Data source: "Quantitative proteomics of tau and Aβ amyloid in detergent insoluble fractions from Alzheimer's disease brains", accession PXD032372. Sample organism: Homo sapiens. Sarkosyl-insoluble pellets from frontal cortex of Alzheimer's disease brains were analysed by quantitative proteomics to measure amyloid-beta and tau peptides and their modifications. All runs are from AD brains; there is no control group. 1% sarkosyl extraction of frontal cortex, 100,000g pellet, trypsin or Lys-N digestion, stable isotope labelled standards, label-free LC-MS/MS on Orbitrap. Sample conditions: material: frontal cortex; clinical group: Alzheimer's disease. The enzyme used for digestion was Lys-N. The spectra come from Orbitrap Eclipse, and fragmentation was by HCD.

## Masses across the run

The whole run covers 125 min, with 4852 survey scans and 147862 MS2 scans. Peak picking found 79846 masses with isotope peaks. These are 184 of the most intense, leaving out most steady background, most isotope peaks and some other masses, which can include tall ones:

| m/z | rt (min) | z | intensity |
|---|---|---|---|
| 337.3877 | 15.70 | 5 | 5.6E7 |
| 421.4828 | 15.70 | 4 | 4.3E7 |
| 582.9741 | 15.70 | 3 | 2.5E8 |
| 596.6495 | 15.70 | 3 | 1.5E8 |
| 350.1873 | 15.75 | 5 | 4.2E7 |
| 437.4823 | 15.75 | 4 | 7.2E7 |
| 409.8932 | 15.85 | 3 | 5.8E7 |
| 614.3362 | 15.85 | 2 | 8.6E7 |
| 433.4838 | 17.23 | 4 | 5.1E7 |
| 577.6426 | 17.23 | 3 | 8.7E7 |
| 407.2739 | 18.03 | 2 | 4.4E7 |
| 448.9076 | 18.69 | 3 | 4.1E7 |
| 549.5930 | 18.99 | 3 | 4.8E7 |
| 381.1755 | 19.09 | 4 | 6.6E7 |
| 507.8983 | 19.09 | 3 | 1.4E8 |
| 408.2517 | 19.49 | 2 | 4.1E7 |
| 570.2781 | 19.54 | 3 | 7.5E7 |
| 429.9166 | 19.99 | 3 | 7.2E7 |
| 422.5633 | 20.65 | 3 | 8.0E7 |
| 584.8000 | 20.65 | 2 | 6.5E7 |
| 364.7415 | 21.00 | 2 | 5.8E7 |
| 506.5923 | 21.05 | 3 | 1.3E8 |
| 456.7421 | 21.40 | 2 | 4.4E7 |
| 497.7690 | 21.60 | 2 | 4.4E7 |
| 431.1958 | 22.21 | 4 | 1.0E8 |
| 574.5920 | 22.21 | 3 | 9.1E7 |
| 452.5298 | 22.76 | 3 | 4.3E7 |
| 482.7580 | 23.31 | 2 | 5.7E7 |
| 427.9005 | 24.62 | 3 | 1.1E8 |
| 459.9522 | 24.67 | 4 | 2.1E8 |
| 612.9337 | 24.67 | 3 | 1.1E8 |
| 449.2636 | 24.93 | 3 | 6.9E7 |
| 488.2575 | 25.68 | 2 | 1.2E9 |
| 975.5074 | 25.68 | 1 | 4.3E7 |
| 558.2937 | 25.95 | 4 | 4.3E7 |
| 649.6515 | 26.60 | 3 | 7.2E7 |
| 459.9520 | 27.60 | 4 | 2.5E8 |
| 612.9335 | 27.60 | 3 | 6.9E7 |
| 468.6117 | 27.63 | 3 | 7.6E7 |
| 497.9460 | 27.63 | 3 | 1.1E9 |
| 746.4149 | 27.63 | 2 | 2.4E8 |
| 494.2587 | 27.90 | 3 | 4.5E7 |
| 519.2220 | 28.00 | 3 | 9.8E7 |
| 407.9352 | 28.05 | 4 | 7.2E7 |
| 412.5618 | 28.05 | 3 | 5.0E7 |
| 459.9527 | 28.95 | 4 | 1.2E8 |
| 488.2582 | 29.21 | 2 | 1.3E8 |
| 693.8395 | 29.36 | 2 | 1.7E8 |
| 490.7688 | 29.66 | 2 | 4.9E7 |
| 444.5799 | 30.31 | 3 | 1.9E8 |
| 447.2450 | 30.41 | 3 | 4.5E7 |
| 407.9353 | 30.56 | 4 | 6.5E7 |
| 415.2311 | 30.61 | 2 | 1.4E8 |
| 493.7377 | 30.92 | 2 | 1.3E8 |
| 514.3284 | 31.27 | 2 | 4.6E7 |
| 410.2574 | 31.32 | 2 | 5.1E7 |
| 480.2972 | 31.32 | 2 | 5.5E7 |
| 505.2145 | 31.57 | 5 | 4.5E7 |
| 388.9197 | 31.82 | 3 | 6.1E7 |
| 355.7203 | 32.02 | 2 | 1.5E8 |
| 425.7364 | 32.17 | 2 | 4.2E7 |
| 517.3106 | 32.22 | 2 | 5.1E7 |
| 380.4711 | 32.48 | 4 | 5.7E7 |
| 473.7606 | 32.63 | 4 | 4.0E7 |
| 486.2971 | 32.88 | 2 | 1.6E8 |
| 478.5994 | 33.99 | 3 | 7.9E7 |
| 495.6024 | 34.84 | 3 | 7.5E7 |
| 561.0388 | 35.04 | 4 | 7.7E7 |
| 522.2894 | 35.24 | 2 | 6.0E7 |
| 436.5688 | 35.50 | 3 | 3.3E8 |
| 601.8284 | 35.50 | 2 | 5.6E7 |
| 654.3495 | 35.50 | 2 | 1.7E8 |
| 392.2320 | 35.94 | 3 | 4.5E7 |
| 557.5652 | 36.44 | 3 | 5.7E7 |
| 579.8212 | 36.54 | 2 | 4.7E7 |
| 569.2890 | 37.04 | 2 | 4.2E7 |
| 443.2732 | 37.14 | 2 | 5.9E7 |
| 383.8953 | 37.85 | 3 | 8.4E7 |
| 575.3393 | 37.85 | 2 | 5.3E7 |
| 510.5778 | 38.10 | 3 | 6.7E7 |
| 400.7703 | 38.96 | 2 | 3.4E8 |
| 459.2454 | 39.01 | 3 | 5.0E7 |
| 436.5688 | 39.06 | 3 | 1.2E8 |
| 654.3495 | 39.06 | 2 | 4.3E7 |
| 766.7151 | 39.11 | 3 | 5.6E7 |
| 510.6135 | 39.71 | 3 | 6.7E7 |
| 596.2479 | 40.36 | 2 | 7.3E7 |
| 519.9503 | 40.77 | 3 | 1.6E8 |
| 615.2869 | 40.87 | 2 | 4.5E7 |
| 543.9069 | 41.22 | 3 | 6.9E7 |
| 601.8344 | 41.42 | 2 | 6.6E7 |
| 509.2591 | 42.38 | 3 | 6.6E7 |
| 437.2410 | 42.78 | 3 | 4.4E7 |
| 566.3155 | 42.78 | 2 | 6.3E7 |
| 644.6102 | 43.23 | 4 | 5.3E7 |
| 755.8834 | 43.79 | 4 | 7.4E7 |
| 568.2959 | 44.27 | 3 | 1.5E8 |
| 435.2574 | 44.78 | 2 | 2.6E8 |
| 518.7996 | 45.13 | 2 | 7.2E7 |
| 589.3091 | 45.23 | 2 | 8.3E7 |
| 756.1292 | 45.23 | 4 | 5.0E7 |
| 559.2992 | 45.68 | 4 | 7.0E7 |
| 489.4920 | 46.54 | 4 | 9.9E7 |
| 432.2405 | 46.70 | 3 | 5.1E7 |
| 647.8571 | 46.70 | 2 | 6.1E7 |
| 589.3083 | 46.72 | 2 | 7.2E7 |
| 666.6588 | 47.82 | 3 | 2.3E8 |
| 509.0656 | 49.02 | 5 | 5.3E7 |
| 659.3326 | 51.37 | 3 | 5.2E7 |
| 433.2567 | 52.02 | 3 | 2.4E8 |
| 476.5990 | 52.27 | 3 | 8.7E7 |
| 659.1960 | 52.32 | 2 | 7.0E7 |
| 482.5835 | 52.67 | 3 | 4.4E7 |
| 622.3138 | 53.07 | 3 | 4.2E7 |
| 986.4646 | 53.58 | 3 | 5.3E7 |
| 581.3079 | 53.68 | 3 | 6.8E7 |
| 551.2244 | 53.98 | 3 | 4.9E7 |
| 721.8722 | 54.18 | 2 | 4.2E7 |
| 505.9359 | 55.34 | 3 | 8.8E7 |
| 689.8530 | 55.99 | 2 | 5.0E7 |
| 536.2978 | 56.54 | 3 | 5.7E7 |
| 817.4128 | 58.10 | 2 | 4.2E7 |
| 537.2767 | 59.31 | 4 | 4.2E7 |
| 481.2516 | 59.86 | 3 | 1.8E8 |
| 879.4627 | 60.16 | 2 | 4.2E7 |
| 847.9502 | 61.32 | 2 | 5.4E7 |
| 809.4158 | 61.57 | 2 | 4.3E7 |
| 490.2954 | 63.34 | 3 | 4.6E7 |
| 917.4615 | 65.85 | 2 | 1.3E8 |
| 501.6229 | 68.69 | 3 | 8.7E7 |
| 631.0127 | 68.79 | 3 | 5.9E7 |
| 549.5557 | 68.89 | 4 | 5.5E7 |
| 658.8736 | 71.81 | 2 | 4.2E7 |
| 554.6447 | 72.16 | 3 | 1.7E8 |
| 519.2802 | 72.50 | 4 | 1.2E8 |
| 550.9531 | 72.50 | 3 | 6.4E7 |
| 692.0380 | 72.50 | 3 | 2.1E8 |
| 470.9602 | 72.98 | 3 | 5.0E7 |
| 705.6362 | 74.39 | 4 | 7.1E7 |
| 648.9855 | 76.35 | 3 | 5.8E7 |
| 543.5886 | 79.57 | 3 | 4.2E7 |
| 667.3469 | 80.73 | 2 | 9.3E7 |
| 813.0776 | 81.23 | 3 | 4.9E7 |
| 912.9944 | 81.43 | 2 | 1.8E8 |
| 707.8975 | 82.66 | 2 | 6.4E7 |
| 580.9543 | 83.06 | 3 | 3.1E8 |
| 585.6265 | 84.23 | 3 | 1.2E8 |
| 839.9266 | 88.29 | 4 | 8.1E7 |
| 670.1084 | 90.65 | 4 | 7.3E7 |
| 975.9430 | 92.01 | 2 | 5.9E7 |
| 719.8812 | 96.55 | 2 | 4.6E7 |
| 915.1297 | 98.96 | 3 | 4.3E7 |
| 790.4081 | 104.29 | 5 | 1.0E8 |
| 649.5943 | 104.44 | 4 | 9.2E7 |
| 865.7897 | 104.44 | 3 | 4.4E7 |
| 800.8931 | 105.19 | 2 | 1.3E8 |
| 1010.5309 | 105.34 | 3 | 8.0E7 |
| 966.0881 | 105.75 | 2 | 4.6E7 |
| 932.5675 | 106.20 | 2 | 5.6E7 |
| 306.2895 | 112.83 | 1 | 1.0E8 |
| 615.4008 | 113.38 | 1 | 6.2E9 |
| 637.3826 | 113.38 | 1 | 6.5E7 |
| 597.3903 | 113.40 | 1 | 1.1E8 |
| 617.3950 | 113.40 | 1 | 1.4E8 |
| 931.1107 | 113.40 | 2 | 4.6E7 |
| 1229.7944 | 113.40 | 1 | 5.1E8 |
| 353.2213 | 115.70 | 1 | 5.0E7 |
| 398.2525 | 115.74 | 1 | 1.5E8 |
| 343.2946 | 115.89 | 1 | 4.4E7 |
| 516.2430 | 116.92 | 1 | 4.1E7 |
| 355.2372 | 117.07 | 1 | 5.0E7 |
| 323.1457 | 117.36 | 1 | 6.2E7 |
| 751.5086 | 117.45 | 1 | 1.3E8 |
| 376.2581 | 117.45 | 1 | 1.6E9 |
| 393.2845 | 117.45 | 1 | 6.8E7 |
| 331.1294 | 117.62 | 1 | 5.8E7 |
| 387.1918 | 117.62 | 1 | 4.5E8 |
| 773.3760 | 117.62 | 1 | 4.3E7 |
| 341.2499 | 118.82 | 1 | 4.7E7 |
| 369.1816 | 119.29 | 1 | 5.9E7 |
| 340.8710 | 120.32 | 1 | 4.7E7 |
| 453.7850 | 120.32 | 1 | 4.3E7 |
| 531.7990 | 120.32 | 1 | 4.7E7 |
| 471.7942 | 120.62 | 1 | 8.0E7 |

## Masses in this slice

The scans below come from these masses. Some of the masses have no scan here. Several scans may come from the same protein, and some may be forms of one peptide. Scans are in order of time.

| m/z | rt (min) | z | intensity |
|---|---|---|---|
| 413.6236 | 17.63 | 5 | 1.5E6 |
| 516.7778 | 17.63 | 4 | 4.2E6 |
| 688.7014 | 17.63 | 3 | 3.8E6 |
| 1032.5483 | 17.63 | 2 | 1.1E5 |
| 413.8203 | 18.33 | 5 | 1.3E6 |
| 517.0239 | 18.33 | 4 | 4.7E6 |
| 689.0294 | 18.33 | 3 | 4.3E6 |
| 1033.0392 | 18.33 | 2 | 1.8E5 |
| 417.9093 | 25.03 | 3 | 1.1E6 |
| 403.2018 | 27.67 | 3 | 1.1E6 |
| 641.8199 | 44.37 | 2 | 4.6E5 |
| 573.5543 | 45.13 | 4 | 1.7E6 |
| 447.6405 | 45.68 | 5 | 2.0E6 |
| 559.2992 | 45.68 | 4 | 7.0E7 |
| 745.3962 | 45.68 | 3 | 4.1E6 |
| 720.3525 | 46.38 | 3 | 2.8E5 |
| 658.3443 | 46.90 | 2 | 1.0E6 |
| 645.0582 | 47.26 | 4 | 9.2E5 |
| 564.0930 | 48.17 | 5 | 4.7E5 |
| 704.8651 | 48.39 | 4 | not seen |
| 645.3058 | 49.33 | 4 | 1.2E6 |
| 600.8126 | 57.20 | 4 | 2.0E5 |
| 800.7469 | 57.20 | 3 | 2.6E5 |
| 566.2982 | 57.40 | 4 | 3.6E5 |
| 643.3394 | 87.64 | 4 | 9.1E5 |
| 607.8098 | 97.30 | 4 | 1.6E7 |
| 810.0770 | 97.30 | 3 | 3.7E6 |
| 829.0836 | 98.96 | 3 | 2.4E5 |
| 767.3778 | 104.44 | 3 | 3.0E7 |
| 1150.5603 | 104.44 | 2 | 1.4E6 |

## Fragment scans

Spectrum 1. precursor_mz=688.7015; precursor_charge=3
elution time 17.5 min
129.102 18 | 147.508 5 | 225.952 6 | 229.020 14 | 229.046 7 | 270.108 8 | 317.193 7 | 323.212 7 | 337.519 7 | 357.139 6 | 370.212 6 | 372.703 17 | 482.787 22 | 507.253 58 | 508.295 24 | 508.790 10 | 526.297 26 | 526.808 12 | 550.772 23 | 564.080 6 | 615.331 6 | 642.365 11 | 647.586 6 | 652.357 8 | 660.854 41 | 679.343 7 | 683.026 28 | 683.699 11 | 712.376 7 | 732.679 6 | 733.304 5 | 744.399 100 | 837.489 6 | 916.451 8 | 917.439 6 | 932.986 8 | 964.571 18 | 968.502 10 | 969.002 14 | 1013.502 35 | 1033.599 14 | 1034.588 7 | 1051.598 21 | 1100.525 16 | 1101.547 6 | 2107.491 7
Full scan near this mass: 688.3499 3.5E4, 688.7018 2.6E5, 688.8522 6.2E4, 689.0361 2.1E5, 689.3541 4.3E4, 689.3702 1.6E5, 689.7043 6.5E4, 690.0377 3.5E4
Proposed peptide: KAANRTPPKSPGDPSKDRAA [probable]
From: Tubulin polymerization-promoting protein (TPPP, O94811)
Ions assigned: 317.193 y3 +RAA | 744.399 y7 | 372.703 y7++ | 916.451 y9 +GD | 1013.502 y10 +P | 507.253 y10++ | 1100.525 y11 +S | 550.772 y11++ | 932.986 y18++ | 968.502 y19++ +A | 642.365 b6 | 370.212 b7++ +P | 964.571 b9 +PK | 482.787 b9++ | 1051.598 b10 +S | 526.297 b10++ | 660.854 b13++ +PGD | 1033.599 b10-H2O | 683.026 precursor-NH3+++ | 270.108 int. PGD | 357.139 int. SPGD | 969.002 y19++ 13C

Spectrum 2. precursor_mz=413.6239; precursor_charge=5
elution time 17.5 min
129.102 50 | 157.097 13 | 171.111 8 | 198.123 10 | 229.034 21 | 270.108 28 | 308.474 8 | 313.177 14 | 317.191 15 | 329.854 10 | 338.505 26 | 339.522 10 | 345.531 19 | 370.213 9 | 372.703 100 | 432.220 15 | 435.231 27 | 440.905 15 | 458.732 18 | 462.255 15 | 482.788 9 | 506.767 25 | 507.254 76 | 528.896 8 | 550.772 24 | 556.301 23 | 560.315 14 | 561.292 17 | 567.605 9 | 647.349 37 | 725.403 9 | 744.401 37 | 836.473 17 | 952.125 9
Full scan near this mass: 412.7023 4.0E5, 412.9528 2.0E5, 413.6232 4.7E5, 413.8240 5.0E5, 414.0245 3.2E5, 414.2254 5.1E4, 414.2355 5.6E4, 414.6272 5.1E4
Same neutral mass as scan 1, in a different charge state and at about the same time. Recurring here: that scan's b7++, b9++, y3, y7, y7++, y10++ and y11++.
Proposed peptide: KAANRTPPKSPGDPSKDRAA [confident]
From: Tubulin polymerization-promoting protein (TPPP, O94811)
Ions assigned: 317.191 y3 +RAA | 432.220 y4 +D | 560.315 y5 +K | 647.349 y6 +S | 744.401 y7 +P | 372.703 y7++ | 458.732 y9++ +GD | 507.254 y10++ +P | 338.505 y10+++ | 550.772 y11++ +S | 370.213 b7++ | 836.473 b8 +P | 482.788 b9++ +K | 440.905 b13+++ | 313.177 b6-NH3++ | 270.108 int. PGD

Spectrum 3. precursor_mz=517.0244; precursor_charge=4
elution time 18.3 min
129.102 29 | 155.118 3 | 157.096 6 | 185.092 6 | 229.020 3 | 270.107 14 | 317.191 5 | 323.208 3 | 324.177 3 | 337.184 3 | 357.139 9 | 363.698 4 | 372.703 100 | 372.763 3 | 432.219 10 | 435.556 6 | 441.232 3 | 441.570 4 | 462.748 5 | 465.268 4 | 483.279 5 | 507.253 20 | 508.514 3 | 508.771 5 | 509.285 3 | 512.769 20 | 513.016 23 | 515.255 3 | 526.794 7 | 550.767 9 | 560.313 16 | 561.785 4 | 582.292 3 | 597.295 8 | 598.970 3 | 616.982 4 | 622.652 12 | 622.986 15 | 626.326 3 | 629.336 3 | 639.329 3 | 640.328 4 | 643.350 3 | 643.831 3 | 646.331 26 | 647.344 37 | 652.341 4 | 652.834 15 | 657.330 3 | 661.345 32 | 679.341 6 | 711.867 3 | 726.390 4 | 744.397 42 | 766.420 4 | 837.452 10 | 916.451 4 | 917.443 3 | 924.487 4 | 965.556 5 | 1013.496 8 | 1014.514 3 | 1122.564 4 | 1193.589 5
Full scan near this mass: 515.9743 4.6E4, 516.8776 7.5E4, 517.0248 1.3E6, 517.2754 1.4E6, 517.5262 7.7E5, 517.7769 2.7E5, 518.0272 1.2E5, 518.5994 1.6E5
Compared with scan 2, this peptide measures about 0.99 Da heavier. Recurring here: that scan's y3, y4, y5, y6, y7, y7++, y10++ and y11++. Moved by the same mass, divided by the ion's charge: that scan's b8 to 837.452, b9++ to 483.279, b13+++ to 441.232.
Proposed peptide: KAAN(+0.98)RTPPKSPGDPSKDRAA [probable]
From: Tubulin polymerization-promoting protein (TPPP, O94811)
Ions assigned: 317.191 y3 +RAA | 432.219 y4 +D | 560.313 y5 +K | 647.344 y6 +S | 324.177 y6++ | 744.397 y7 +P | 372.703 y7++ | 916.451 y9 +GD | 1013.496 y10 +P | 507.253 y10++ | 550.767 y11++ +S | 711.867 y14++ +PPK | 598.970 y17+++ +N(+0.98)RT | 622.652 y18+++ +A | 646.331 y19+++ +A | 643.350 b6 | 837.452 b8 +PP | 965.556 b9 +K | 483.279 b9++ | 526.794 b10++ +S | 661.345 b13++ +PGD | 441.232 b13+++ | 629.336 y6-H2O | 726.390 y7-H2O | 363.698 y7-H2O++ | 185.092 b4-NH3++ | 626.326 b6-NH3 | 652.341 b13-H2O++ | 652.834 b13-NH3++ | 512.769 precursor-NH3++++ | 270.107 int. PGD | 323.208 int. PPK | 357.139 int. SPGD | 441.570 b13+++ 13C | 513.016 precursor-NH3++++ 13C | 622.986 y18+++ 13C

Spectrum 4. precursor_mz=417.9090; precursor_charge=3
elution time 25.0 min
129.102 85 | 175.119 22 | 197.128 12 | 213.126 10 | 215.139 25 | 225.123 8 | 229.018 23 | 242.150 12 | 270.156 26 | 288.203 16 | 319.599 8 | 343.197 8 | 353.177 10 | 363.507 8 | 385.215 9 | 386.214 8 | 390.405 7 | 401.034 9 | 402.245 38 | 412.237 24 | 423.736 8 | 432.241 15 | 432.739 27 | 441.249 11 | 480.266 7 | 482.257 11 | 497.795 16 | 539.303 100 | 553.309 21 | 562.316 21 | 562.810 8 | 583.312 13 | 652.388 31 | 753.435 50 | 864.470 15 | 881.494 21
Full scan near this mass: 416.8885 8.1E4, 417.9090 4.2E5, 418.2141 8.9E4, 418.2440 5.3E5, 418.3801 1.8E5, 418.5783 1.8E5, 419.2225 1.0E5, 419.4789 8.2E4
Proposed peptide: KELQTLHNLR [confident]
From: Kinesin-1 heavy chain (KIF5B, P33176)
Ions assigned: 175.119 y1 +R | 288.203 y2 +L | 402.245 y3 +N | 539.303 y4 +H | 270.156 y4++ | 652.388 y5 +L | 753.435 y6 +T | 881.494 y7 +Q | 441.249 y7++ | 497.795 y8++ +L | 562.316 y9++ +E | 385.215 y3-NH3 | 864.470 y7-NH3 | 432.241 y7-H2O++ | 432.739 y7-NH3++ | 553.309 y9-H2O++ | 482.257 b4-NH3 | 583.312 b5-NH3 | 412.237 precursor-NH3+++ | 197.128 int. TL-H2O | 215.139 int. TL | 242.150 int. LQ | 343.197 int. LQT

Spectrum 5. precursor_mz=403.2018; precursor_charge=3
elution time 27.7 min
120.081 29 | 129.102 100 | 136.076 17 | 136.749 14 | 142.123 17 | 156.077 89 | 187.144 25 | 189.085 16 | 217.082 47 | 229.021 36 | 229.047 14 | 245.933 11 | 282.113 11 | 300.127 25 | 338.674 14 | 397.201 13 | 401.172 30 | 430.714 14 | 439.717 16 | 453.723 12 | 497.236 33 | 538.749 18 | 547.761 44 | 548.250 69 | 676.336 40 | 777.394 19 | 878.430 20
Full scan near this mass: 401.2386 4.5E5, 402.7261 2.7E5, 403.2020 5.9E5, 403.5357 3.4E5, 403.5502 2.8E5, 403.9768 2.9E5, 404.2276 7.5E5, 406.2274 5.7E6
Proposed peptide: LTDTTKFTGSH [confident]
From: Tubulin polymerization-promoting protein (TPPP, O94811)
Ions assigned: 156.077 y1 +H | 300.127 y3 +GS | 401.172 y4 +T | 548.250 y5 +F | 676.336 y6 +K | 338.674 y6++ | 777.394 y7 +T | 878.430 y8 +T | 439.717 y8++ | 497.236 y9++ +D | 547.761 y10++ +T | 430.714 y8-H2O++ | 538.749 y10-H2O++ | 187.144 a2 | 397.201 precursor-H2O+++ | 189.085 int. TD-CO | 217.082 int. TD | 120.081 imm. F

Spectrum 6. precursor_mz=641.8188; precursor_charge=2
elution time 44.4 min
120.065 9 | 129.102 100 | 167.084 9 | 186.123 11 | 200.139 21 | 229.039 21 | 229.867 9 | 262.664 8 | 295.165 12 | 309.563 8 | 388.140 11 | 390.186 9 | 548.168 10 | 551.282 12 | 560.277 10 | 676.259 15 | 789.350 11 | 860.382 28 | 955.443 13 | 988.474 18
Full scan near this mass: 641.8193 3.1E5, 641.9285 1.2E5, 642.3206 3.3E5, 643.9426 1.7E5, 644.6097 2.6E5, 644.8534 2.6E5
Proposed peptide: KC(+57.02)EEEIAKLY [confident]
From: Kinesin-1 heavy chain (KIF5B, P33176)
Ions assigned: 295.165 y2 +LY | 676.259 b5 | 789.350 b6 +I | 860.382 b7 +A | 988.474 b8 +K | 551.282 b9++ +L | 548.168 int. C(+57.02)EEE

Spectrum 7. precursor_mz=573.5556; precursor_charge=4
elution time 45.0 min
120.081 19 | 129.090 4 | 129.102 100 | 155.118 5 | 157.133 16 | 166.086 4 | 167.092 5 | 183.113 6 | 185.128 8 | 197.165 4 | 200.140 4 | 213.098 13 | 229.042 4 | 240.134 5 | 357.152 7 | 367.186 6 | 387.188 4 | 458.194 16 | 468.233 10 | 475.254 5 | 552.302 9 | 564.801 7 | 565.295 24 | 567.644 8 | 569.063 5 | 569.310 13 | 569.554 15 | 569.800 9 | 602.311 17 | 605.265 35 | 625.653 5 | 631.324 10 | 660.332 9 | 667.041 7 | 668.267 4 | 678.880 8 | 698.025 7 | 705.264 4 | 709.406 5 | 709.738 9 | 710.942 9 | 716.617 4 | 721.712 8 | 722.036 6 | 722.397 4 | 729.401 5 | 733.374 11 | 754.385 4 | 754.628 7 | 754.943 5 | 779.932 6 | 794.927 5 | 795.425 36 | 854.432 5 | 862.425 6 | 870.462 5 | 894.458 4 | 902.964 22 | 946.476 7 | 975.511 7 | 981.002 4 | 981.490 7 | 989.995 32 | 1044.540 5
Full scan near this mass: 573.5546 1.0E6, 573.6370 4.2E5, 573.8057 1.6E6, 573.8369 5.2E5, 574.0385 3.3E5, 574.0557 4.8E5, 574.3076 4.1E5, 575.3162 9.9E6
Proposed peptide: KAISSPTVSRLTDTTKFTGSH(+57.02) [probable]
From: Tubulin polymerization-promoting protein (TPPP, O94811)
Ions assigned: 213.098 y1 +H(+57.02) | 357.152 y3 +GS | 458.194 y4 +T | 605.265 y5 +F | 733.374 y6 +K | 367.186 y6++ | 468.233 y8++ +TT | 754.385 y13++ | 854.432 y15++ +TV | 902.964 y16++ +P | 602.311 y16+++ | 946.476 y17++ +S | 631.324 y17+++ | 989.995 y18++ +S | 660.332 y18+++ | 698.025 y19+++ +I | 721.712 y20+++ +A | 200.140 b2 +KA | 678.880 b13++ | 729.401 b14++ +T | 779.932 b15++ +T | 894.458 y16-NH3++ | 981.002 y18-H2O++ | 981.490 y18-NH3++ | 183.113 b2-NH3 | 157.133 int. AI-CO | 185.128 int. AI | 120.081 imm. F

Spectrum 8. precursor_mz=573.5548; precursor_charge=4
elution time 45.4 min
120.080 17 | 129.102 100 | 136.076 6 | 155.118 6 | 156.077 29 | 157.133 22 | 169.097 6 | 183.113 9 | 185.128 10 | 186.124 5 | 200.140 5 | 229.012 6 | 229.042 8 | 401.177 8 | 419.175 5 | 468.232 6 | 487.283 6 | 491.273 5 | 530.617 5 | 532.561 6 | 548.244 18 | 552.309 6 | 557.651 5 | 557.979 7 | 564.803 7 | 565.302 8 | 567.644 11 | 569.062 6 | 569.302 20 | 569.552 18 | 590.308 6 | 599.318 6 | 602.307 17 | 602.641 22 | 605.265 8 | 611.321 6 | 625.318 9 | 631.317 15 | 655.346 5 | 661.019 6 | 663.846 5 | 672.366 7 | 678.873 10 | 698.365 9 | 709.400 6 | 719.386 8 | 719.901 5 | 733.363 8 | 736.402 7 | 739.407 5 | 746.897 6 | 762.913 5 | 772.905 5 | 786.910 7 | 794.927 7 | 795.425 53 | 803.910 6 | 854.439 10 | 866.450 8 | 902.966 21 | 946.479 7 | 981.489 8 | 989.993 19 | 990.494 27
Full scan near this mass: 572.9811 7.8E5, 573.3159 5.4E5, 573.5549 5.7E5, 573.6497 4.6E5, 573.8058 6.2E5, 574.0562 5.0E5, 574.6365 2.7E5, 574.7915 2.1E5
The same precursor as scan 7 and at about the same time. A modification may sit on another residue here, which would move the fragments between the two sites. Recurring here: scan 7's y6, y8++, y15++, y16++, y16+++, y17++, y17+++ and y18++.
Proposed peptide: KAISSPTVSRLTDTTK(+57.02)FTGSH [likely]
From: Tubulin polymerization-promoting protein (TPPP, O94811), if the peptide is right
Ions assigned: 156.077 y1 +H | 401.177 y4 +TGS | 548.244 y5 +F | 733.363 y6 +K(+57.02) | 468.232 y8++ +TT | 803.910 y14++ | 854.439 y15++ +T | 902.966 y16++ +P | 602.307 y16+++ | 946.479 y17++ +S | 631.317 y17+++ | 989.993 y18++ +S | 200.140 b2 +KA | 487.283 b5 +ISS | 678.873 b13++ | 981.489 y18-NH3++ | 183.113 b2-NH3 | 569.302 precursor-NH3++++ | 419.175 int. TDTT | 120.080 imm. F | 569.552 precursor-NH3++++ 13C | 602.641 y16+++ 13C | 990.494 y18++ 13C

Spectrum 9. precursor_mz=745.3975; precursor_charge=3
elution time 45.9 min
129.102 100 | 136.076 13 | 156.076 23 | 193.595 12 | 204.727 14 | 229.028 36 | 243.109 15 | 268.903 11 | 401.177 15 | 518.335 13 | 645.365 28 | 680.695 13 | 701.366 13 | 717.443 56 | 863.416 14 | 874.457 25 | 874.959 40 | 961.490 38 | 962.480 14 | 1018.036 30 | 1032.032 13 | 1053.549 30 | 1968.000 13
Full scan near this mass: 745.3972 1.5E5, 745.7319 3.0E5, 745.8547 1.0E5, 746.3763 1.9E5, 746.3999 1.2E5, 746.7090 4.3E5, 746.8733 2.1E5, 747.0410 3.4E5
Against scan 7, the neutral mass is about 57.02 Da lighter. Shifted by that mass, divided by the ion's charge: scan 7's y1 to 156.076, y4 to 401.177, y16++ to 874.457, y18++ to 961.490.
Proposed peptide: KAISSPTVSRLTDTTKFTGSH [probable]
From: Tubulin polymerization-promoting protein (TPPP, O94811)
Ions assigned: 156.076 y1 +H | 243.109 y2 +S | 401.177 y4 +TG | 874.457 y16++ | 961.490 y18++ +SS | 1018.036 y19++ +I | 1053.549 y20++ +A | 874.959 y16++ 13C

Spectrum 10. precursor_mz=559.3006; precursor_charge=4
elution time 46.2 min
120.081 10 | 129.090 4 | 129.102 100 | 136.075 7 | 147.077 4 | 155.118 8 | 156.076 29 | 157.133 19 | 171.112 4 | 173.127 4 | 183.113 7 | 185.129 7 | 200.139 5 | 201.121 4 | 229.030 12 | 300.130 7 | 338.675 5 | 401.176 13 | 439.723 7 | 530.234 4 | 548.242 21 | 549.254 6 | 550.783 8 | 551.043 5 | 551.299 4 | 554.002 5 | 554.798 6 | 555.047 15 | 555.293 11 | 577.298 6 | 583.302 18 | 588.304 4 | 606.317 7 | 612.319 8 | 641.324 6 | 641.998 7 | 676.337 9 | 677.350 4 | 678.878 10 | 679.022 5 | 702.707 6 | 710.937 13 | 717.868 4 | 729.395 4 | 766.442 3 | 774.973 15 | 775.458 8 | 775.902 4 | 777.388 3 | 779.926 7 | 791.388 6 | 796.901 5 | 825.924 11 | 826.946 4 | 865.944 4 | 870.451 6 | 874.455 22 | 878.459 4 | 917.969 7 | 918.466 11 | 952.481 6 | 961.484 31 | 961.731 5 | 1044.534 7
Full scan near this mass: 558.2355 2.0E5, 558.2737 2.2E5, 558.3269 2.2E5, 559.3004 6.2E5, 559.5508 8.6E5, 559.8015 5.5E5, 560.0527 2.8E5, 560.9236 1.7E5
Same neutral mass as scan 9, at another charge and at about the same time. The peaks in common include that scan's y1, y4, y16++ and y18++.
Proposed peptide: KAISSPTVSRLTDTTKFTGSH [confident]
From: Tubulin polymerization-promoting protein (TPPP, O94811)
Ions assigned: 156.076 y1 +H | 300.130 y3 +GS | 401.176 y4 +T | 548.242 y5 +F | 676.337 y6 +K | 338.675 y6++ | 777.388 y7 +T | 439.723 y8++ +T | 825.924 y15++ | 874.455 y16++ +P | 583.302 y16+++ | 917.969 y17++ +S | 612.319 y17+++ | 961.484 y18++ +S | 641.324 y18+++ | 679.022 y19+++ +I | 702.707 y20+++ +A | 200.139 b2 +KA | 678.878 b13++ | 729.395 b14++ +T | 779.926 b15++ +T | 530.234 y5-H2O | 865.944 y16-NH3++ | 952.481 y18-H2O++ | 1044.534 y20-H2O++ | 183.113 b2-NH3 | 766.442 b8-H2O | 554.798 precursor-H2O++++ | 555.047 precursor-NH3++++ | 157.133 int. AI-CO | 173.127 int. IS-CO | 185.129 int. AI | 201.121 int. IS | 120.081 imm. F | 555.293 precursor-NH3++++ 13C | 918.466 y17++ 13C

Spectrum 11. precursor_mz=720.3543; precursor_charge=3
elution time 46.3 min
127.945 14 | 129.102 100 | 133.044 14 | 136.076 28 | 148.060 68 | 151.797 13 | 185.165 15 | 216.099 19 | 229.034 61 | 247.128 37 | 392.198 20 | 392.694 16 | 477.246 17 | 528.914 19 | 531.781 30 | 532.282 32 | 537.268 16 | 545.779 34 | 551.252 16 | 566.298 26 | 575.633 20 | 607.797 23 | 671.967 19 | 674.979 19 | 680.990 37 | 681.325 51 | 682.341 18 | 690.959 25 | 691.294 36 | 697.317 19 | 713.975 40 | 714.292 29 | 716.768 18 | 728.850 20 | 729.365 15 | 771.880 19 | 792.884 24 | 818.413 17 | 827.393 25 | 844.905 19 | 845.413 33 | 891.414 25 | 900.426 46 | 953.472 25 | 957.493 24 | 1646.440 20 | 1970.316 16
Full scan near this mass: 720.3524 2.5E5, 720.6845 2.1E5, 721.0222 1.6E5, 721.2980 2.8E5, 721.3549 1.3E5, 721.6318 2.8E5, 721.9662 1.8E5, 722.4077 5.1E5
Proposed peptide: KQLDDKDEEINQQSQLVE [probable]
From: Kinesin-1 heavy chain (KIF5B, P33176)
Ions assigned: 148.060 y1 +E | 247.128 y2 +V | 551.252 b9++ | 607.797 b10++ +I | 728.850 b12++ +NQ | 792.884 b13++ +Q | 900.426 b15++ +SQ | 827.393 b14-H2O++ | 891.414 b15-H2O++

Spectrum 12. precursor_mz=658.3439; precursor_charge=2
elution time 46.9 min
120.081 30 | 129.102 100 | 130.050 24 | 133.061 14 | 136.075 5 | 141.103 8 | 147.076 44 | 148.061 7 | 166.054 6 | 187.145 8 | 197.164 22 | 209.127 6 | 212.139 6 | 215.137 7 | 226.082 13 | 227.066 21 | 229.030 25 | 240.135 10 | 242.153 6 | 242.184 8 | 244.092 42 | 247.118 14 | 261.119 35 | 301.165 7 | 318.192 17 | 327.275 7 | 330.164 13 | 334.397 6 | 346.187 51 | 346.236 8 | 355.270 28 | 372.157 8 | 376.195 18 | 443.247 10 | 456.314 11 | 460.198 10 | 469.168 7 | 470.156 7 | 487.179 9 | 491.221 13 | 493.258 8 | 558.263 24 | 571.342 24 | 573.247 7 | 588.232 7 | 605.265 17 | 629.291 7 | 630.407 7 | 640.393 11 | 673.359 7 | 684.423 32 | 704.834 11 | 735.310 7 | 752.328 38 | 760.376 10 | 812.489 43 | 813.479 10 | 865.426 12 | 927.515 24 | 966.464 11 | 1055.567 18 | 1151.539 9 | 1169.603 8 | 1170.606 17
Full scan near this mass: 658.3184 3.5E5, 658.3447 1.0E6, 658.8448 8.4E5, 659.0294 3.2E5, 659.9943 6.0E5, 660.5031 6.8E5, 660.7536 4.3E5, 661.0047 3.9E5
Proposed peptide: KLITDLQDQNQ [confident]
From: Kinesin-1 heavy chain (KIF5B, P33176)
Ions assigned: 147.076 y1 +Q | 261.119 y2 +N | 242.184 b2 +KL | 355.270 b3 +I | 456.314 b4 +T | 571.342 b5 +D | 684.423 b6 +L | 812.489 b7 +Q | 927.515 b8 +D | 1055.567 b9 +Q | 1169.603 b10 +N | 130.050 y1-NH3 | 244.092 y2-NH3 | 372.157 y3-NH3 | 487.179 y4-NH3 | 327.275 a3 | 330.164 int. ITD | 443.247 int. LITD

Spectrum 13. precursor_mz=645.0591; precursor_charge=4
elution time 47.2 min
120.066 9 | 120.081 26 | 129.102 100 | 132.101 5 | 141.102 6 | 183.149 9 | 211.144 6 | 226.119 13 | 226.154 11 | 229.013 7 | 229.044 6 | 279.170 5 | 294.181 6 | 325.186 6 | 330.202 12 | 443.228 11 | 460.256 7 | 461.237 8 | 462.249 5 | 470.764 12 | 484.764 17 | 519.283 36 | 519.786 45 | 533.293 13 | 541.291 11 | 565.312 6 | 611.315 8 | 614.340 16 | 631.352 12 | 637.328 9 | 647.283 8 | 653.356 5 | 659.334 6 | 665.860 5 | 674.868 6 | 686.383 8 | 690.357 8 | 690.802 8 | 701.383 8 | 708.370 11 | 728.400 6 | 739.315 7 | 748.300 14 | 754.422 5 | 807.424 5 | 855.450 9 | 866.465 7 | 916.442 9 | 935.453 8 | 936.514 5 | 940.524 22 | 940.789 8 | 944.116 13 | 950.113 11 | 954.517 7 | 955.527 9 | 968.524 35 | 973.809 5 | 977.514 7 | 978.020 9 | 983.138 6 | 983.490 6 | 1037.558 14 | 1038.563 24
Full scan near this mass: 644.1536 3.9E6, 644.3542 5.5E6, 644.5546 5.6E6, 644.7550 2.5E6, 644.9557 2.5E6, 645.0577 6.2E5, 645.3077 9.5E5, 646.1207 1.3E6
Proposed peptide: KRLNDNGGLPPVSVDTEESHDSNP [possible]
From: Isoform 2 of Neuronal-specific septin-3 (SEPTIN3, Q9UH03-2), if the peptide is right
Ions assigned: 968.524 b9 | 484.764 b9++ | 533.293 b10++ +P | 631.352 b12++ +PV | 674.868 b13++ +S | 665.860 b13-H2O++ | 940.524 a9

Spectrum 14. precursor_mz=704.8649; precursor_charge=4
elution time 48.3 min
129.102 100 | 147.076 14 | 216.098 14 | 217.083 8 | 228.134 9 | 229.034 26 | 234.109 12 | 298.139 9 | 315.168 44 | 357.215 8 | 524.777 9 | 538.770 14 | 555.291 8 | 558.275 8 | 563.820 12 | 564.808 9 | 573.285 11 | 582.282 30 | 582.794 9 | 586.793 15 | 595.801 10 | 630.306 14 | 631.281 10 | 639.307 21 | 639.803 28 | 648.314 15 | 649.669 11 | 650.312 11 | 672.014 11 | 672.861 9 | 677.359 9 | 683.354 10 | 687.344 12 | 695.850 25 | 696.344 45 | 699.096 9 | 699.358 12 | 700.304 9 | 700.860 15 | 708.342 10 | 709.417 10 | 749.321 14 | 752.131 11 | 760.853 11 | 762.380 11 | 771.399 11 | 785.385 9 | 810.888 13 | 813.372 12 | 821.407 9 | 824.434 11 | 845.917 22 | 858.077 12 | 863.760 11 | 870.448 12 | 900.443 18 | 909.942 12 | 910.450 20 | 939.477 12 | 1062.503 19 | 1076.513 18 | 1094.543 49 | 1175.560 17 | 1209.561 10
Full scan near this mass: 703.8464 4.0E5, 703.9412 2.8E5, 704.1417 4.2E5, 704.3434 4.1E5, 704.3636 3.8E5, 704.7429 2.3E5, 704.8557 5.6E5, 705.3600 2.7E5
Proposed peptide: KVQTANEVKQAVEQQIQSHRETHQ [probable]
From: Kinesin-1 heavy chain (KIF5B, P33176)
Ions assigned: 147.076 y1 +Q | 696.344 y11++ | 760.853 y12++ +E | 845.917 y14++ +AV | 909.942 y15++ +Q | 649.669 y16+++ +K | 863.760 y22+++ | 771.399 b7 | 563.820 b10++ +VKQ | 687.344 y11-H2O++ | 555.291 b10-NH3++ | 910.450 y15++ 13C

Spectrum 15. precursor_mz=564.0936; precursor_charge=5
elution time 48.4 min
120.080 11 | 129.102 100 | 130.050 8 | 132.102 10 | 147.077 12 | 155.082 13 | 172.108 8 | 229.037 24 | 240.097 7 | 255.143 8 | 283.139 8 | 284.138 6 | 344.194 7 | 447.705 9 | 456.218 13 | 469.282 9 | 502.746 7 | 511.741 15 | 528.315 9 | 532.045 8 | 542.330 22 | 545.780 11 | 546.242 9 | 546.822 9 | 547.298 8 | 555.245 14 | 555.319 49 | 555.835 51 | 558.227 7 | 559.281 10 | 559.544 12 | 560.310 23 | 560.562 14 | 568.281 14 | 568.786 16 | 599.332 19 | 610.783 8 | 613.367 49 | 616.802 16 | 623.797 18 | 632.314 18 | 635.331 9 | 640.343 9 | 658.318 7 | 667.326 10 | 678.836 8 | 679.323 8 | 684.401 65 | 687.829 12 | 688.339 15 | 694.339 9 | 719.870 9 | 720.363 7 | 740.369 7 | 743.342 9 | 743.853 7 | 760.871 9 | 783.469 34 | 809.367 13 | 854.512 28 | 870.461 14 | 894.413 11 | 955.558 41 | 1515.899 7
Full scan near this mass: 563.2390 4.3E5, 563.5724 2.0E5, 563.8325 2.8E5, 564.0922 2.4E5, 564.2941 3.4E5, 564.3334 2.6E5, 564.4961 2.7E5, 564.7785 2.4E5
Proposed peptide: KVQTANEVKQAVEQQIQSHRETHQ [probable]
From: Kinesin-1 heavy chain (KIF5B, P33176)
Ions assigned: 147.077 y1 +Q | 284.138 y2 +H | 894.413 y7 | 447.705 y7++ | 511.741 y8++ +Q | 568.281 y9++ +I | 632.314 y10++ +Q | 760.871 y12++ +EQ | 528.315 b5 | 870.461 b8 +NEV | 599.332 b11++ +KQA | 130.050 y1-NH3 | 502.746 y8-H2O++ | 559.281 y9-H2O++ | 623.797 y10-NH3++ | 687.829 y11-NH3++ | 640.343 b12-NH3++ | 568.786 y9++ 13C

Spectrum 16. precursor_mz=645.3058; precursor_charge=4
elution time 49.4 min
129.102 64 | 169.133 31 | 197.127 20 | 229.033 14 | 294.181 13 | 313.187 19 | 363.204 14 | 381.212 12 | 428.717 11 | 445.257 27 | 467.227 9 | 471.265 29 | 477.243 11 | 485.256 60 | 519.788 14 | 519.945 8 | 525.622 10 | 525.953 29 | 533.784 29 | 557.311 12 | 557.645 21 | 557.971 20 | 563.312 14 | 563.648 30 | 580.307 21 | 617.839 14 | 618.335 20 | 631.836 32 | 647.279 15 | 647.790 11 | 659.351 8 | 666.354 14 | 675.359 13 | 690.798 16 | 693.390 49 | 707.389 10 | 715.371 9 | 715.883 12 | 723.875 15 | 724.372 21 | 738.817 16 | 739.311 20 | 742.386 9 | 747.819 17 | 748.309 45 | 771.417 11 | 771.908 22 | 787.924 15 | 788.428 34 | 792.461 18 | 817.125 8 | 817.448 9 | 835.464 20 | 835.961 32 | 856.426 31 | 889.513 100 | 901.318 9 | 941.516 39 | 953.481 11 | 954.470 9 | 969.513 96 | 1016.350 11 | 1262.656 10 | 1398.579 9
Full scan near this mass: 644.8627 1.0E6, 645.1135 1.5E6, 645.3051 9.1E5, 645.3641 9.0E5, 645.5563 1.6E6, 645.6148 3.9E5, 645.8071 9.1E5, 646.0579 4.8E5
Proposed peptide: KRLNDN(+0.98)GGLPPVSVDTEESHDSNP [likely] / KRLN(+0.98)DNGGLPPVSVDTEESHDSNP [unlikely]
The site of the modification is ambiguous.
From: Isoform 2 of Neuronal-specific septin-3 (SEPTIN3, Q9UH03-2)
Ions assigned for the first candidate: 742.386 b6 | 856.426 b8 +GG | 428.717 b8++ | 969.513 b9 +L | 485.256 b9++ | 533.784 b10++ +P | 631.836 b12++ +PV | 675.359 b13++ +S | 1398.579 y13-NH3 | 747.819 y14-H2O++ | 748.309 y14-NH3++ | 724.372 b6-H2O | 666.354 b13-H2O++ | 715.883 b14-H2O++ | 953.481 b18-NH3++ | 941.516 a9 | 294.181 int. PPV | 381.212 int. PPVS

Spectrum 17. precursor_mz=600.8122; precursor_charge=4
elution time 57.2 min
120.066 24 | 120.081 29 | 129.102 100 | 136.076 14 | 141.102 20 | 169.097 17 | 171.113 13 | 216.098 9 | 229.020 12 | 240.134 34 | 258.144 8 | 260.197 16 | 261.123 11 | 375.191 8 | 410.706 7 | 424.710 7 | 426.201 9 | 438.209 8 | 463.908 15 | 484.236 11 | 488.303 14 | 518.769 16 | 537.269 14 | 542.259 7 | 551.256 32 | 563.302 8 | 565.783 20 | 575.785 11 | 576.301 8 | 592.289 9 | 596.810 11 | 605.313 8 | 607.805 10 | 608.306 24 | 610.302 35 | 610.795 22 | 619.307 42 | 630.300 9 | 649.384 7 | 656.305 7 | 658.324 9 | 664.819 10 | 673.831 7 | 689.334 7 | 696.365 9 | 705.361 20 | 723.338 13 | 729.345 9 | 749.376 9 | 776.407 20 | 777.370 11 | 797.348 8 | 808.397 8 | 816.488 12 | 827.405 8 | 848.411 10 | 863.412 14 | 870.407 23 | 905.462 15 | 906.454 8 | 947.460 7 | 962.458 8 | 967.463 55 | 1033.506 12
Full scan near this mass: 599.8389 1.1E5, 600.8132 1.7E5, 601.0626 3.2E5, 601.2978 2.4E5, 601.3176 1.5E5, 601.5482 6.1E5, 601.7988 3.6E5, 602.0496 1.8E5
Against scan 11, this peptide measures about 241.18 Da heavier. Recurring here: that scan's b9++ and b10++. Moved by the same mass: scan 11's y2 to 488.303 (y4 here).
Proposed peptide: KQLDDKDEEINQQSQLVEKL [probable]
From: Kinesin-1 heavy chain (KIF5B, P33176)
Ions assigned: 260.197 y2 +KL | 488.303 y4 +VE | 816.488 y7 +SQL | 551.256 b9++ | 607.805 b10++ +I | 664.819 b11++ +N | 240.134 b2-NH3 | 120.081 b2-H2O++ | 542.259 b9-H2O++ | 656.305 b11-NH3++ | 827.405 b14-H2O++

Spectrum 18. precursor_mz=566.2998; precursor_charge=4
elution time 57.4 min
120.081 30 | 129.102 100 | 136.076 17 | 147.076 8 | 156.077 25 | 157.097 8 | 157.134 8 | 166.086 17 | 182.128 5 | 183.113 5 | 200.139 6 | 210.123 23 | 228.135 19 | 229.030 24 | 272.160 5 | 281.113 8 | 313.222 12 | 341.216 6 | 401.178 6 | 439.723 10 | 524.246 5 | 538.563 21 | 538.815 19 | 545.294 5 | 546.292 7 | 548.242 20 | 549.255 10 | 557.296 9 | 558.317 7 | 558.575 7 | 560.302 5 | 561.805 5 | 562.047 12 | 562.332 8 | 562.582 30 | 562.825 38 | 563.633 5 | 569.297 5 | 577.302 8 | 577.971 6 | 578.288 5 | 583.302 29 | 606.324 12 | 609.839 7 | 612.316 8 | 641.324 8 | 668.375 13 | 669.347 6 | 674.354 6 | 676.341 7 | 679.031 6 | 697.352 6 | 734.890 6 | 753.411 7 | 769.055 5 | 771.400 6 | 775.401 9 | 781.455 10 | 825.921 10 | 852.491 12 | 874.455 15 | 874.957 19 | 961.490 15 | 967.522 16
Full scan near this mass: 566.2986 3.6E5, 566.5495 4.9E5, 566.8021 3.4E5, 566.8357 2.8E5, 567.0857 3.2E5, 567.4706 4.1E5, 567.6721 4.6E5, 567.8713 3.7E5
Proposed peptide: KAIS(+27.99)SPTVSRLTDTTKFTGSH [unlikely] / KAISS(+27.99)PTVSRLTDTTKFTGSH [unlikely] / (+27.99)-KAISSPTVSRLTDTTKFTGSH [unlikely]
The site of the modification is ambiguous.
From: Tubulin polymerization-promoting protein (TPPP, O94811), if the peptide is right
Ions assigned for the first candidate: 156.077 y1 +H | 401.178 y4 +TGS | 548.242 y5 +F | 676.341 y6 +K | 439.723 y8++ +TT | 775.401 y14++ | 825.921 y15++ +T | 874.455 y16++ +P | 583.302 y16+++ | 612.316 y17+++ +S | 200.139 b2 +KA | 313.222 b3 +I | 182.128 b2-H2O | 183.113 b2-NH3 | 734.890 b14-NH3++ | 562.047 precursor-NH3++++ | 120.081 imm. F | 874.957 y16++ 13C

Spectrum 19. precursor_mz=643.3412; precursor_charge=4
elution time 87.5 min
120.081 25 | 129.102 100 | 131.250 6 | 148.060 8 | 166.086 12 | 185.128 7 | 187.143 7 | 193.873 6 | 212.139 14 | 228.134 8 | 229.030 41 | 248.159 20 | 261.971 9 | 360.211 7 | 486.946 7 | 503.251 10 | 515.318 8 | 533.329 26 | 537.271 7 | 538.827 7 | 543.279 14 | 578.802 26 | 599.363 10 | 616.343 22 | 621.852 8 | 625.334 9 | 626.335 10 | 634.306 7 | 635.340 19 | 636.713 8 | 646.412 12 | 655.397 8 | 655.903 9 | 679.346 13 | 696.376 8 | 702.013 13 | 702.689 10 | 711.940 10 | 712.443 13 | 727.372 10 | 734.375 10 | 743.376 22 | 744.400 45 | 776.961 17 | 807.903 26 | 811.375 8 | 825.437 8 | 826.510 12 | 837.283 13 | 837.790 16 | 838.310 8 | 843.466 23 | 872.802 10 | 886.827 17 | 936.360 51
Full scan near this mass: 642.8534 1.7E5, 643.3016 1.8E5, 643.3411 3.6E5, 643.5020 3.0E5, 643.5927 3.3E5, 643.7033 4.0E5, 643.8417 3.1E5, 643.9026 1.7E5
Proposed peptide: KRQLEESVDALSEELVQLRAQE [confident]
From: Kinesin-1 heavy chain (KIF5B, P33176)
Ions assigned: 148.060 y1 +E | 503.251 y4 +RAQ | 616.343 y5 +L | 744.400 y6 +Q | 843.466 y7 +V | 655.397 b5 | 543.279 b9++ | 578.802 b10++ +A | 635.340 b11++ +L | 743.376 b13++ +SE | 807.903 b14++ +E | 727.372 y6-NH3 | 626.335 b11-H2O++ | 734.375 b13-H2O++

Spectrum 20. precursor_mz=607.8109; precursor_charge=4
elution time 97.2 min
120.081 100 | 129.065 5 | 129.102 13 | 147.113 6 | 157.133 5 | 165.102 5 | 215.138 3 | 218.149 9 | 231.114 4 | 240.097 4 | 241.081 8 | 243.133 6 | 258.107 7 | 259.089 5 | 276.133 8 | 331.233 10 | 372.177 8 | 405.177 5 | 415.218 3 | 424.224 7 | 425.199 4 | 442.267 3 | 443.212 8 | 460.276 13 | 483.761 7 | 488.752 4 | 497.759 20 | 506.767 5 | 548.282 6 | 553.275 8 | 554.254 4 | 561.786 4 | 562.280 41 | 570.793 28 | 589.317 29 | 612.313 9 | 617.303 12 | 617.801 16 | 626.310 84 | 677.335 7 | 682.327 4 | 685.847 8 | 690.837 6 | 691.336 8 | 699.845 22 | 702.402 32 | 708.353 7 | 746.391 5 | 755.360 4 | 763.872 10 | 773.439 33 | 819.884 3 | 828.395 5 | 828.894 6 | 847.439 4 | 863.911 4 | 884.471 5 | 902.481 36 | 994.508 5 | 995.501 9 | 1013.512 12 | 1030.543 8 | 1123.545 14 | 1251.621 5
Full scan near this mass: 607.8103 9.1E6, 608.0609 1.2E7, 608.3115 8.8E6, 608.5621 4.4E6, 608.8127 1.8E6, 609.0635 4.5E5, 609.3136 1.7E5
Proposed peptide: KSC(+57.02)RTITFEQFQEALEELAK [confident]
From: Tubulin polymerization-promoting protein (TPPP, O94811)
Ions assigned: 147.113 y1 +K | 218.149 y2 +A | 331.233 y3 +L | 460.276 y4 +E | 589.317 y5 +E | 702.402 y6 +L | 773.439 y7 +A | 902.481 y8 +E | 1030.543 y9 +Q | 746.391 b6 | 847.439 b7 +T | 424.224 b7++ | 994.508 b8 +F | 497.759 b8++ | 1123.545 b9 +E | 562.280 b9++ | 1251.621 b10 +Q | 626.310 b10++ | 699.845 b11++ +F | 763.872 b12++ +Q | 828.395 b13++ +E | 863.911 b14++ +A | 129.102 y1-H2O | 442.267 y4-H2O | 884.471 y8-H2O | 1013.512 y9-NH3 | 506.767 y9-H2O++ | 415.218 b7-H2O++ | 488.752 b8-H2O++ | 553.275 b9-H2O++ | 617.303 b10-H2O++ | 617.801 b10-NH3++ | 690.837 b11-H2O++ | 691.336 b11-NH3++ | 755.360 b12-NH3++ | 819.884 b13-NH3++ | 215.138 int. TI | 240.097 int. EQ-H2O | 243.133 int. LE | 258.107 int. EQ | 276.133 int. QF | 372.177 int. LEE | 405.177 int. FEQ | 443.212 int. EALE | 120.081 imm. F | 828.894 b13++ 13C

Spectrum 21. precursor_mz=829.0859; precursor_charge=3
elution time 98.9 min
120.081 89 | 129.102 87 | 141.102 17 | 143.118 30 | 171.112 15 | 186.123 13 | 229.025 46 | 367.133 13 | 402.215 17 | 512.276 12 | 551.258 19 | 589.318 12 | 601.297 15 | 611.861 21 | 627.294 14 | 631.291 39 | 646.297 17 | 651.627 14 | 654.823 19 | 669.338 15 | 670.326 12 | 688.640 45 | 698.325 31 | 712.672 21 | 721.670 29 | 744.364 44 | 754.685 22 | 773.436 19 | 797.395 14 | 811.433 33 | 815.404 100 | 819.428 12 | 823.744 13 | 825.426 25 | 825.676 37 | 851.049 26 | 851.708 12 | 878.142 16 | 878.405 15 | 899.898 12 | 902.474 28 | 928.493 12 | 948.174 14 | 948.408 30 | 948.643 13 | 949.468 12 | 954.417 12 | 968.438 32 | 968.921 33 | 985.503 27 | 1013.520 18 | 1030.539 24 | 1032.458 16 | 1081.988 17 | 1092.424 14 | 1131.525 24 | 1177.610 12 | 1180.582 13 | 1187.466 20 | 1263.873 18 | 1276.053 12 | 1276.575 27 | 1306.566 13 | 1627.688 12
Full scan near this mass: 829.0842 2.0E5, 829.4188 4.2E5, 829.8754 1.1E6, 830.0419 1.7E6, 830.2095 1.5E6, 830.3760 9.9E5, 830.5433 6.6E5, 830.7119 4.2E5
Against scan 20, this peptide measures about 57.02 Da heavier. Recurring here: that scan's y5, y7, y8 and y9. Moved by the same mass, divided by the ion's charge: that scan's b9 to 1180.582 (b10 here), b10++ to 654.823 (b11++ here).
Proposed peptide: GKSC(+57.02)RTITFEQFQEALEELAK [probable]
Ions assigned: 589.318 y5 | 773.436 y7 +AL | 902.474 y8 +E | 1030.539 y9 +Q | 1177.610 y10 +F | 186.123 b2 +GK | 402.215 b7++ | 1180.582 b10 +TFE | 654.823 b11++ +Q | 129.102 y1-H2O | 1013.520 y9-NH3 | 646.297 b11-NH3++ | 120.081 imm. F

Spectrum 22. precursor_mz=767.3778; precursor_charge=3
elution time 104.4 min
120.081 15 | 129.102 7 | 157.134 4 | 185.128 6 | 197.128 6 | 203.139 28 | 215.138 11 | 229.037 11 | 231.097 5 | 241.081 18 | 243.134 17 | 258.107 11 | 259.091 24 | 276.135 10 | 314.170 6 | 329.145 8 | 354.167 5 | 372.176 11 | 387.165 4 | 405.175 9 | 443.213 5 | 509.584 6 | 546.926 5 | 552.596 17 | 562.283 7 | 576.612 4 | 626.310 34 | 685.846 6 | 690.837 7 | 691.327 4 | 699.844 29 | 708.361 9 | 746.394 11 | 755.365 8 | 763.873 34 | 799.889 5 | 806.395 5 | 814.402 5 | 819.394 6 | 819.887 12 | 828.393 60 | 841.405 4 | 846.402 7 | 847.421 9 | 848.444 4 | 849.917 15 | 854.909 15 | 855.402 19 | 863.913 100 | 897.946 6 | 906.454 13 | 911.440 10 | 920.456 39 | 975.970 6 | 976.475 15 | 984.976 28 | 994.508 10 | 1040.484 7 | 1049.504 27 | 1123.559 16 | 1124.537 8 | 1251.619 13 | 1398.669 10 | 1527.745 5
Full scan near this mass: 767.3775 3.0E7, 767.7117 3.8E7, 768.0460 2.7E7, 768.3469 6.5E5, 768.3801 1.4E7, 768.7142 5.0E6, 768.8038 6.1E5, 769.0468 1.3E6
Relative to scan 20, the neutral mass is about 128.10 Da lighter. Recurring here: that scan's b9, b9++, b10, b10++, b11++, b12++, b13++ and b14++.
Proposed peptide: KSC(+57.02)RTITFEQFQEALEELA [confident]
From: Tubulin polymerization-promoting protein (TPPP, O94811)
Ions assigned: 203.139 y2 +LA | 1049.504 y9 | 746.394 b6 | 994.508 b8 +TF | 1123.559 b9 +E | 562.283 b9++ | 1251.619 b10 +Q | 626.310 b10++ | 1398.669 b11 +F | 699.844 b11++ | 763.873 b12++ +Q | 828.393 b13++ +E | 863.913 b14++ +A | 920.456 b15++ +L | 984.976 b16++ +E | 185.128 y2-H2O | 314.170 y3-H2O | 443.213 y4-H2O | 690.837 b11-H2O++ | 691.327 b11-NH3++ | 755.365 b12-NH3++ | 819.394 b13-H2O++ | 819.887 b13-NH3++ | 854.909 b14-H2O++ | 855.402 b14-NH3++ | 975.970 b16-H2O++ | 1040.484 b17-H2O++ | 197.128 int. TI-H2O | 215.138 int. TI | 231.097 int. EE-CO | 241.081 int. EE-H2O | 243.134 int. LE | 258.107 int. EQ | 259.091 int. EE | 276.135 int. QF | 329.145 int. QEA | 354.167 int. LEE-H2O | 372.176 int. LEE | 387.165 int. FEQ-H2O | 405.175 int. FEQ | 120.081 imm. F

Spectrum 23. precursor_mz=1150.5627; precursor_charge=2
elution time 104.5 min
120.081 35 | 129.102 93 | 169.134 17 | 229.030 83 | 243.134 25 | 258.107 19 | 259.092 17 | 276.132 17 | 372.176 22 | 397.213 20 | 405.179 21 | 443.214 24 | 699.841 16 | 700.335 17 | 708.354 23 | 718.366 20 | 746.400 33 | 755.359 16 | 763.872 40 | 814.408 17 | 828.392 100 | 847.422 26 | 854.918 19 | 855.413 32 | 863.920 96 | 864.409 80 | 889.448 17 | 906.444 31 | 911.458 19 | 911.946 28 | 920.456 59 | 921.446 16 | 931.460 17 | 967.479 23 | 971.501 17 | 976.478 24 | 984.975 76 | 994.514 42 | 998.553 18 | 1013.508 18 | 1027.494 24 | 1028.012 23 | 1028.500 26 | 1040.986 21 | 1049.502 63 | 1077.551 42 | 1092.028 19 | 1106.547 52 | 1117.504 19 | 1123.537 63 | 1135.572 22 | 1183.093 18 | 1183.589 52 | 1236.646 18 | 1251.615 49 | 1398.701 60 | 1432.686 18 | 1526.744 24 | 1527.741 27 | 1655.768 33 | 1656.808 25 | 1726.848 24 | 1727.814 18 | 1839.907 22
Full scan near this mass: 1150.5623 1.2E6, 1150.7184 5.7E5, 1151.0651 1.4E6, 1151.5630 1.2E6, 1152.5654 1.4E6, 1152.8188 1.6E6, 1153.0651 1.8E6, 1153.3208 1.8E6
Same neutral mass as scan 22, at another charge and at about the same time. Shared peaks include scan 22's b10, b11++, b12++, b13++, b14++, b15++, b16++ and y9.
Proposed peptide: KSC(+57.02)RTITFEQFQEALEELA [confident]
From: Tubulin polymerization-promoting protein (TPPP, O94811)
Ions assigned: 1049.502 y9 | 746.400 b6 | 994.514 b8 +TF | 1123.537 b9 +E | 1251.615 b10 +Q | 1398.701 b11 +F | 699.841 b11++ | 1526.744 b12 +Q | 763.872 b12++ | 1655.768 b13 +E | 828.392 b13++ | 1726.848 b14 +A | 863.920 b14++ | 1839.907 b15 +L | 920.456 b15++ | 984.975 b16++ +E | 443.214 y4-H2O | 1106.547 b9-NH3 | 755.359 b12-NH3++ | 854.918 b14-H2O++ | 855.413 b14-NH3++ | 911.458 b15-H2O++ | 911.946 b15-NH3++ | 976.478 b16-NH3++ | 1040.986 b17-NH3++ | 243.134 int. LE | 258.107 int. EQ | 259.092 int. EE | 276.132 int. QF | 372.176 int. LEE | 405.179 int. FEQ | 120.081 imm. F | 1527.741 b12 13C

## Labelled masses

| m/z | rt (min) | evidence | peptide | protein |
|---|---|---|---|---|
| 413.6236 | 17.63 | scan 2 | KAANRTPPKSPGDPSKDRAA | TPPP |
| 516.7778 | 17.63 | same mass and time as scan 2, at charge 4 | KAANRTPPKSPGDPSKDRAA | TPPP |
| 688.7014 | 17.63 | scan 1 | KAANRTPPKSPGDPSKDRAA | TPPP |
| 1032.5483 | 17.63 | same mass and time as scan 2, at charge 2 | KAANRTPPKSPGDPSKDRAA | TPPP |
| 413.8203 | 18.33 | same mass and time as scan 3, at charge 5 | KAAN(+0.98)RTPPKSPGDPSKDRAA | TPPP |
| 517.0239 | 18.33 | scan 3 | KAAN(+0.98)RTPPKSPGDPSKDRAA | TPPP |
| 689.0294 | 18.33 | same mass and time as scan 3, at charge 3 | KAAN(+0.98)RTPPKSPGDPSKDRAA | TPPP |
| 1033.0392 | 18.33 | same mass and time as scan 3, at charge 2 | KAAN(+0.98)RTPPKSPGDPSKDRAA | TPPP |
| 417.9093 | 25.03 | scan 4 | KELQTLHNLR | KIF5B |
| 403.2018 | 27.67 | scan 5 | LTDTTKFTGSH | TPPP |
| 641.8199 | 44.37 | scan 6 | KC(+57.02)EEEIAKLY | KIF5B |
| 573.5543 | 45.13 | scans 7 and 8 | KAISSPTVSRLTDTTKFTGSH(+57.02) | TPPP |
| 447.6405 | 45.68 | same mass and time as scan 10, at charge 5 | KAISSPTVSRLTDTTKFTGSH | TPPP |
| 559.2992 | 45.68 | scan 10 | KAISSPTVSRLTDTTKFTGSH | TPPP |
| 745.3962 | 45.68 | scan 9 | KAISSPTVSRLTDTTKFTGSH | TPPP |
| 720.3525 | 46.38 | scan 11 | KQLDDKDEEINQQSQLVE | KIF5B |
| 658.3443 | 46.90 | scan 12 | KLITDLQDQNQ | KIF5B |
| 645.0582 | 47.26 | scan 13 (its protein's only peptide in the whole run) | KRLNDNGGLPPVSVDTEESHDSNP (uncertain) | SEPTIN3, if the peptide is right (rests on one peptide) |
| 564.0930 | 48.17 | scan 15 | KVQTANEVKQAVEQQIQSHRETHQ | KIF5B |
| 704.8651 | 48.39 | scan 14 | KVQTANEVKQAVEQQIQSHRETHQ | KIF5B |
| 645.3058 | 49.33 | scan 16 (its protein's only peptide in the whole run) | KRLNDN(+0.98)GGLPPVSVDTEESHDSNP (site uncertain) | SEPTIN3 (rests on one peptide) |
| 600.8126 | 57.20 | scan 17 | KQLDDKDEEINQQSQLVEKL | KIF5B |
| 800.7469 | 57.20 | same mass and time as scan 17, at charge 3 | KQLDDKDEEINQQSQLVEKL | KIF5B |
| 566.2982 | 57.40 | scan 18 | KAIS(+27.99)SPTVSRLTDTTKFTGSH (only a guess) | TPPP, if the peptide is right |
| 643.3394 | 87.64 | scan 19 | KRQLEESVDALSEELVQLRAQE | KIF5B |
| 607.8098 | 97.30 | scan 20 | KSC(+57.02)RTITFEQFQEALEELAK | TPPP |
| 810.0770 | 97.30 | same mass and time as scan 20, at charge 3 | KSC(+57.02)RTITFEQFQEALEELAK | TPPP |
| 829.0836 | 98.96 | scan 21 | GKSC(+57.02)RTITFEQFQEALEELAK | - |
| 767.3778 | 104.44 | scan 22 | KSC(+57.02)RTITFEQFQEALEELA | TPPP |
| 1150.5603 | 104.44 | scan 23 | KSC(+57.02)RTITFEQFQEALEELA | TPPP |

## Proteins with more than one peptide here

- Scans 1, 2, 3, 5, 7, 9, 10, 20, 22 and 23: 5 peptides of Tubulin polymerization-promoting protein (TPPP, O94811). These scans cover residues 9-28, 106-125 and 156-176 of its 219 residues. Scans 8 and 18 may belong here too.
- Scans 4, 6, 11, 12, 14, 15, 17 and 19: 7 peptides of Kinesin-1 heavy chain (KIF5B, P33176). These scans cover residues 420-449, 657-678, 690-713, 728-738 and 791-800 of its 963 residues.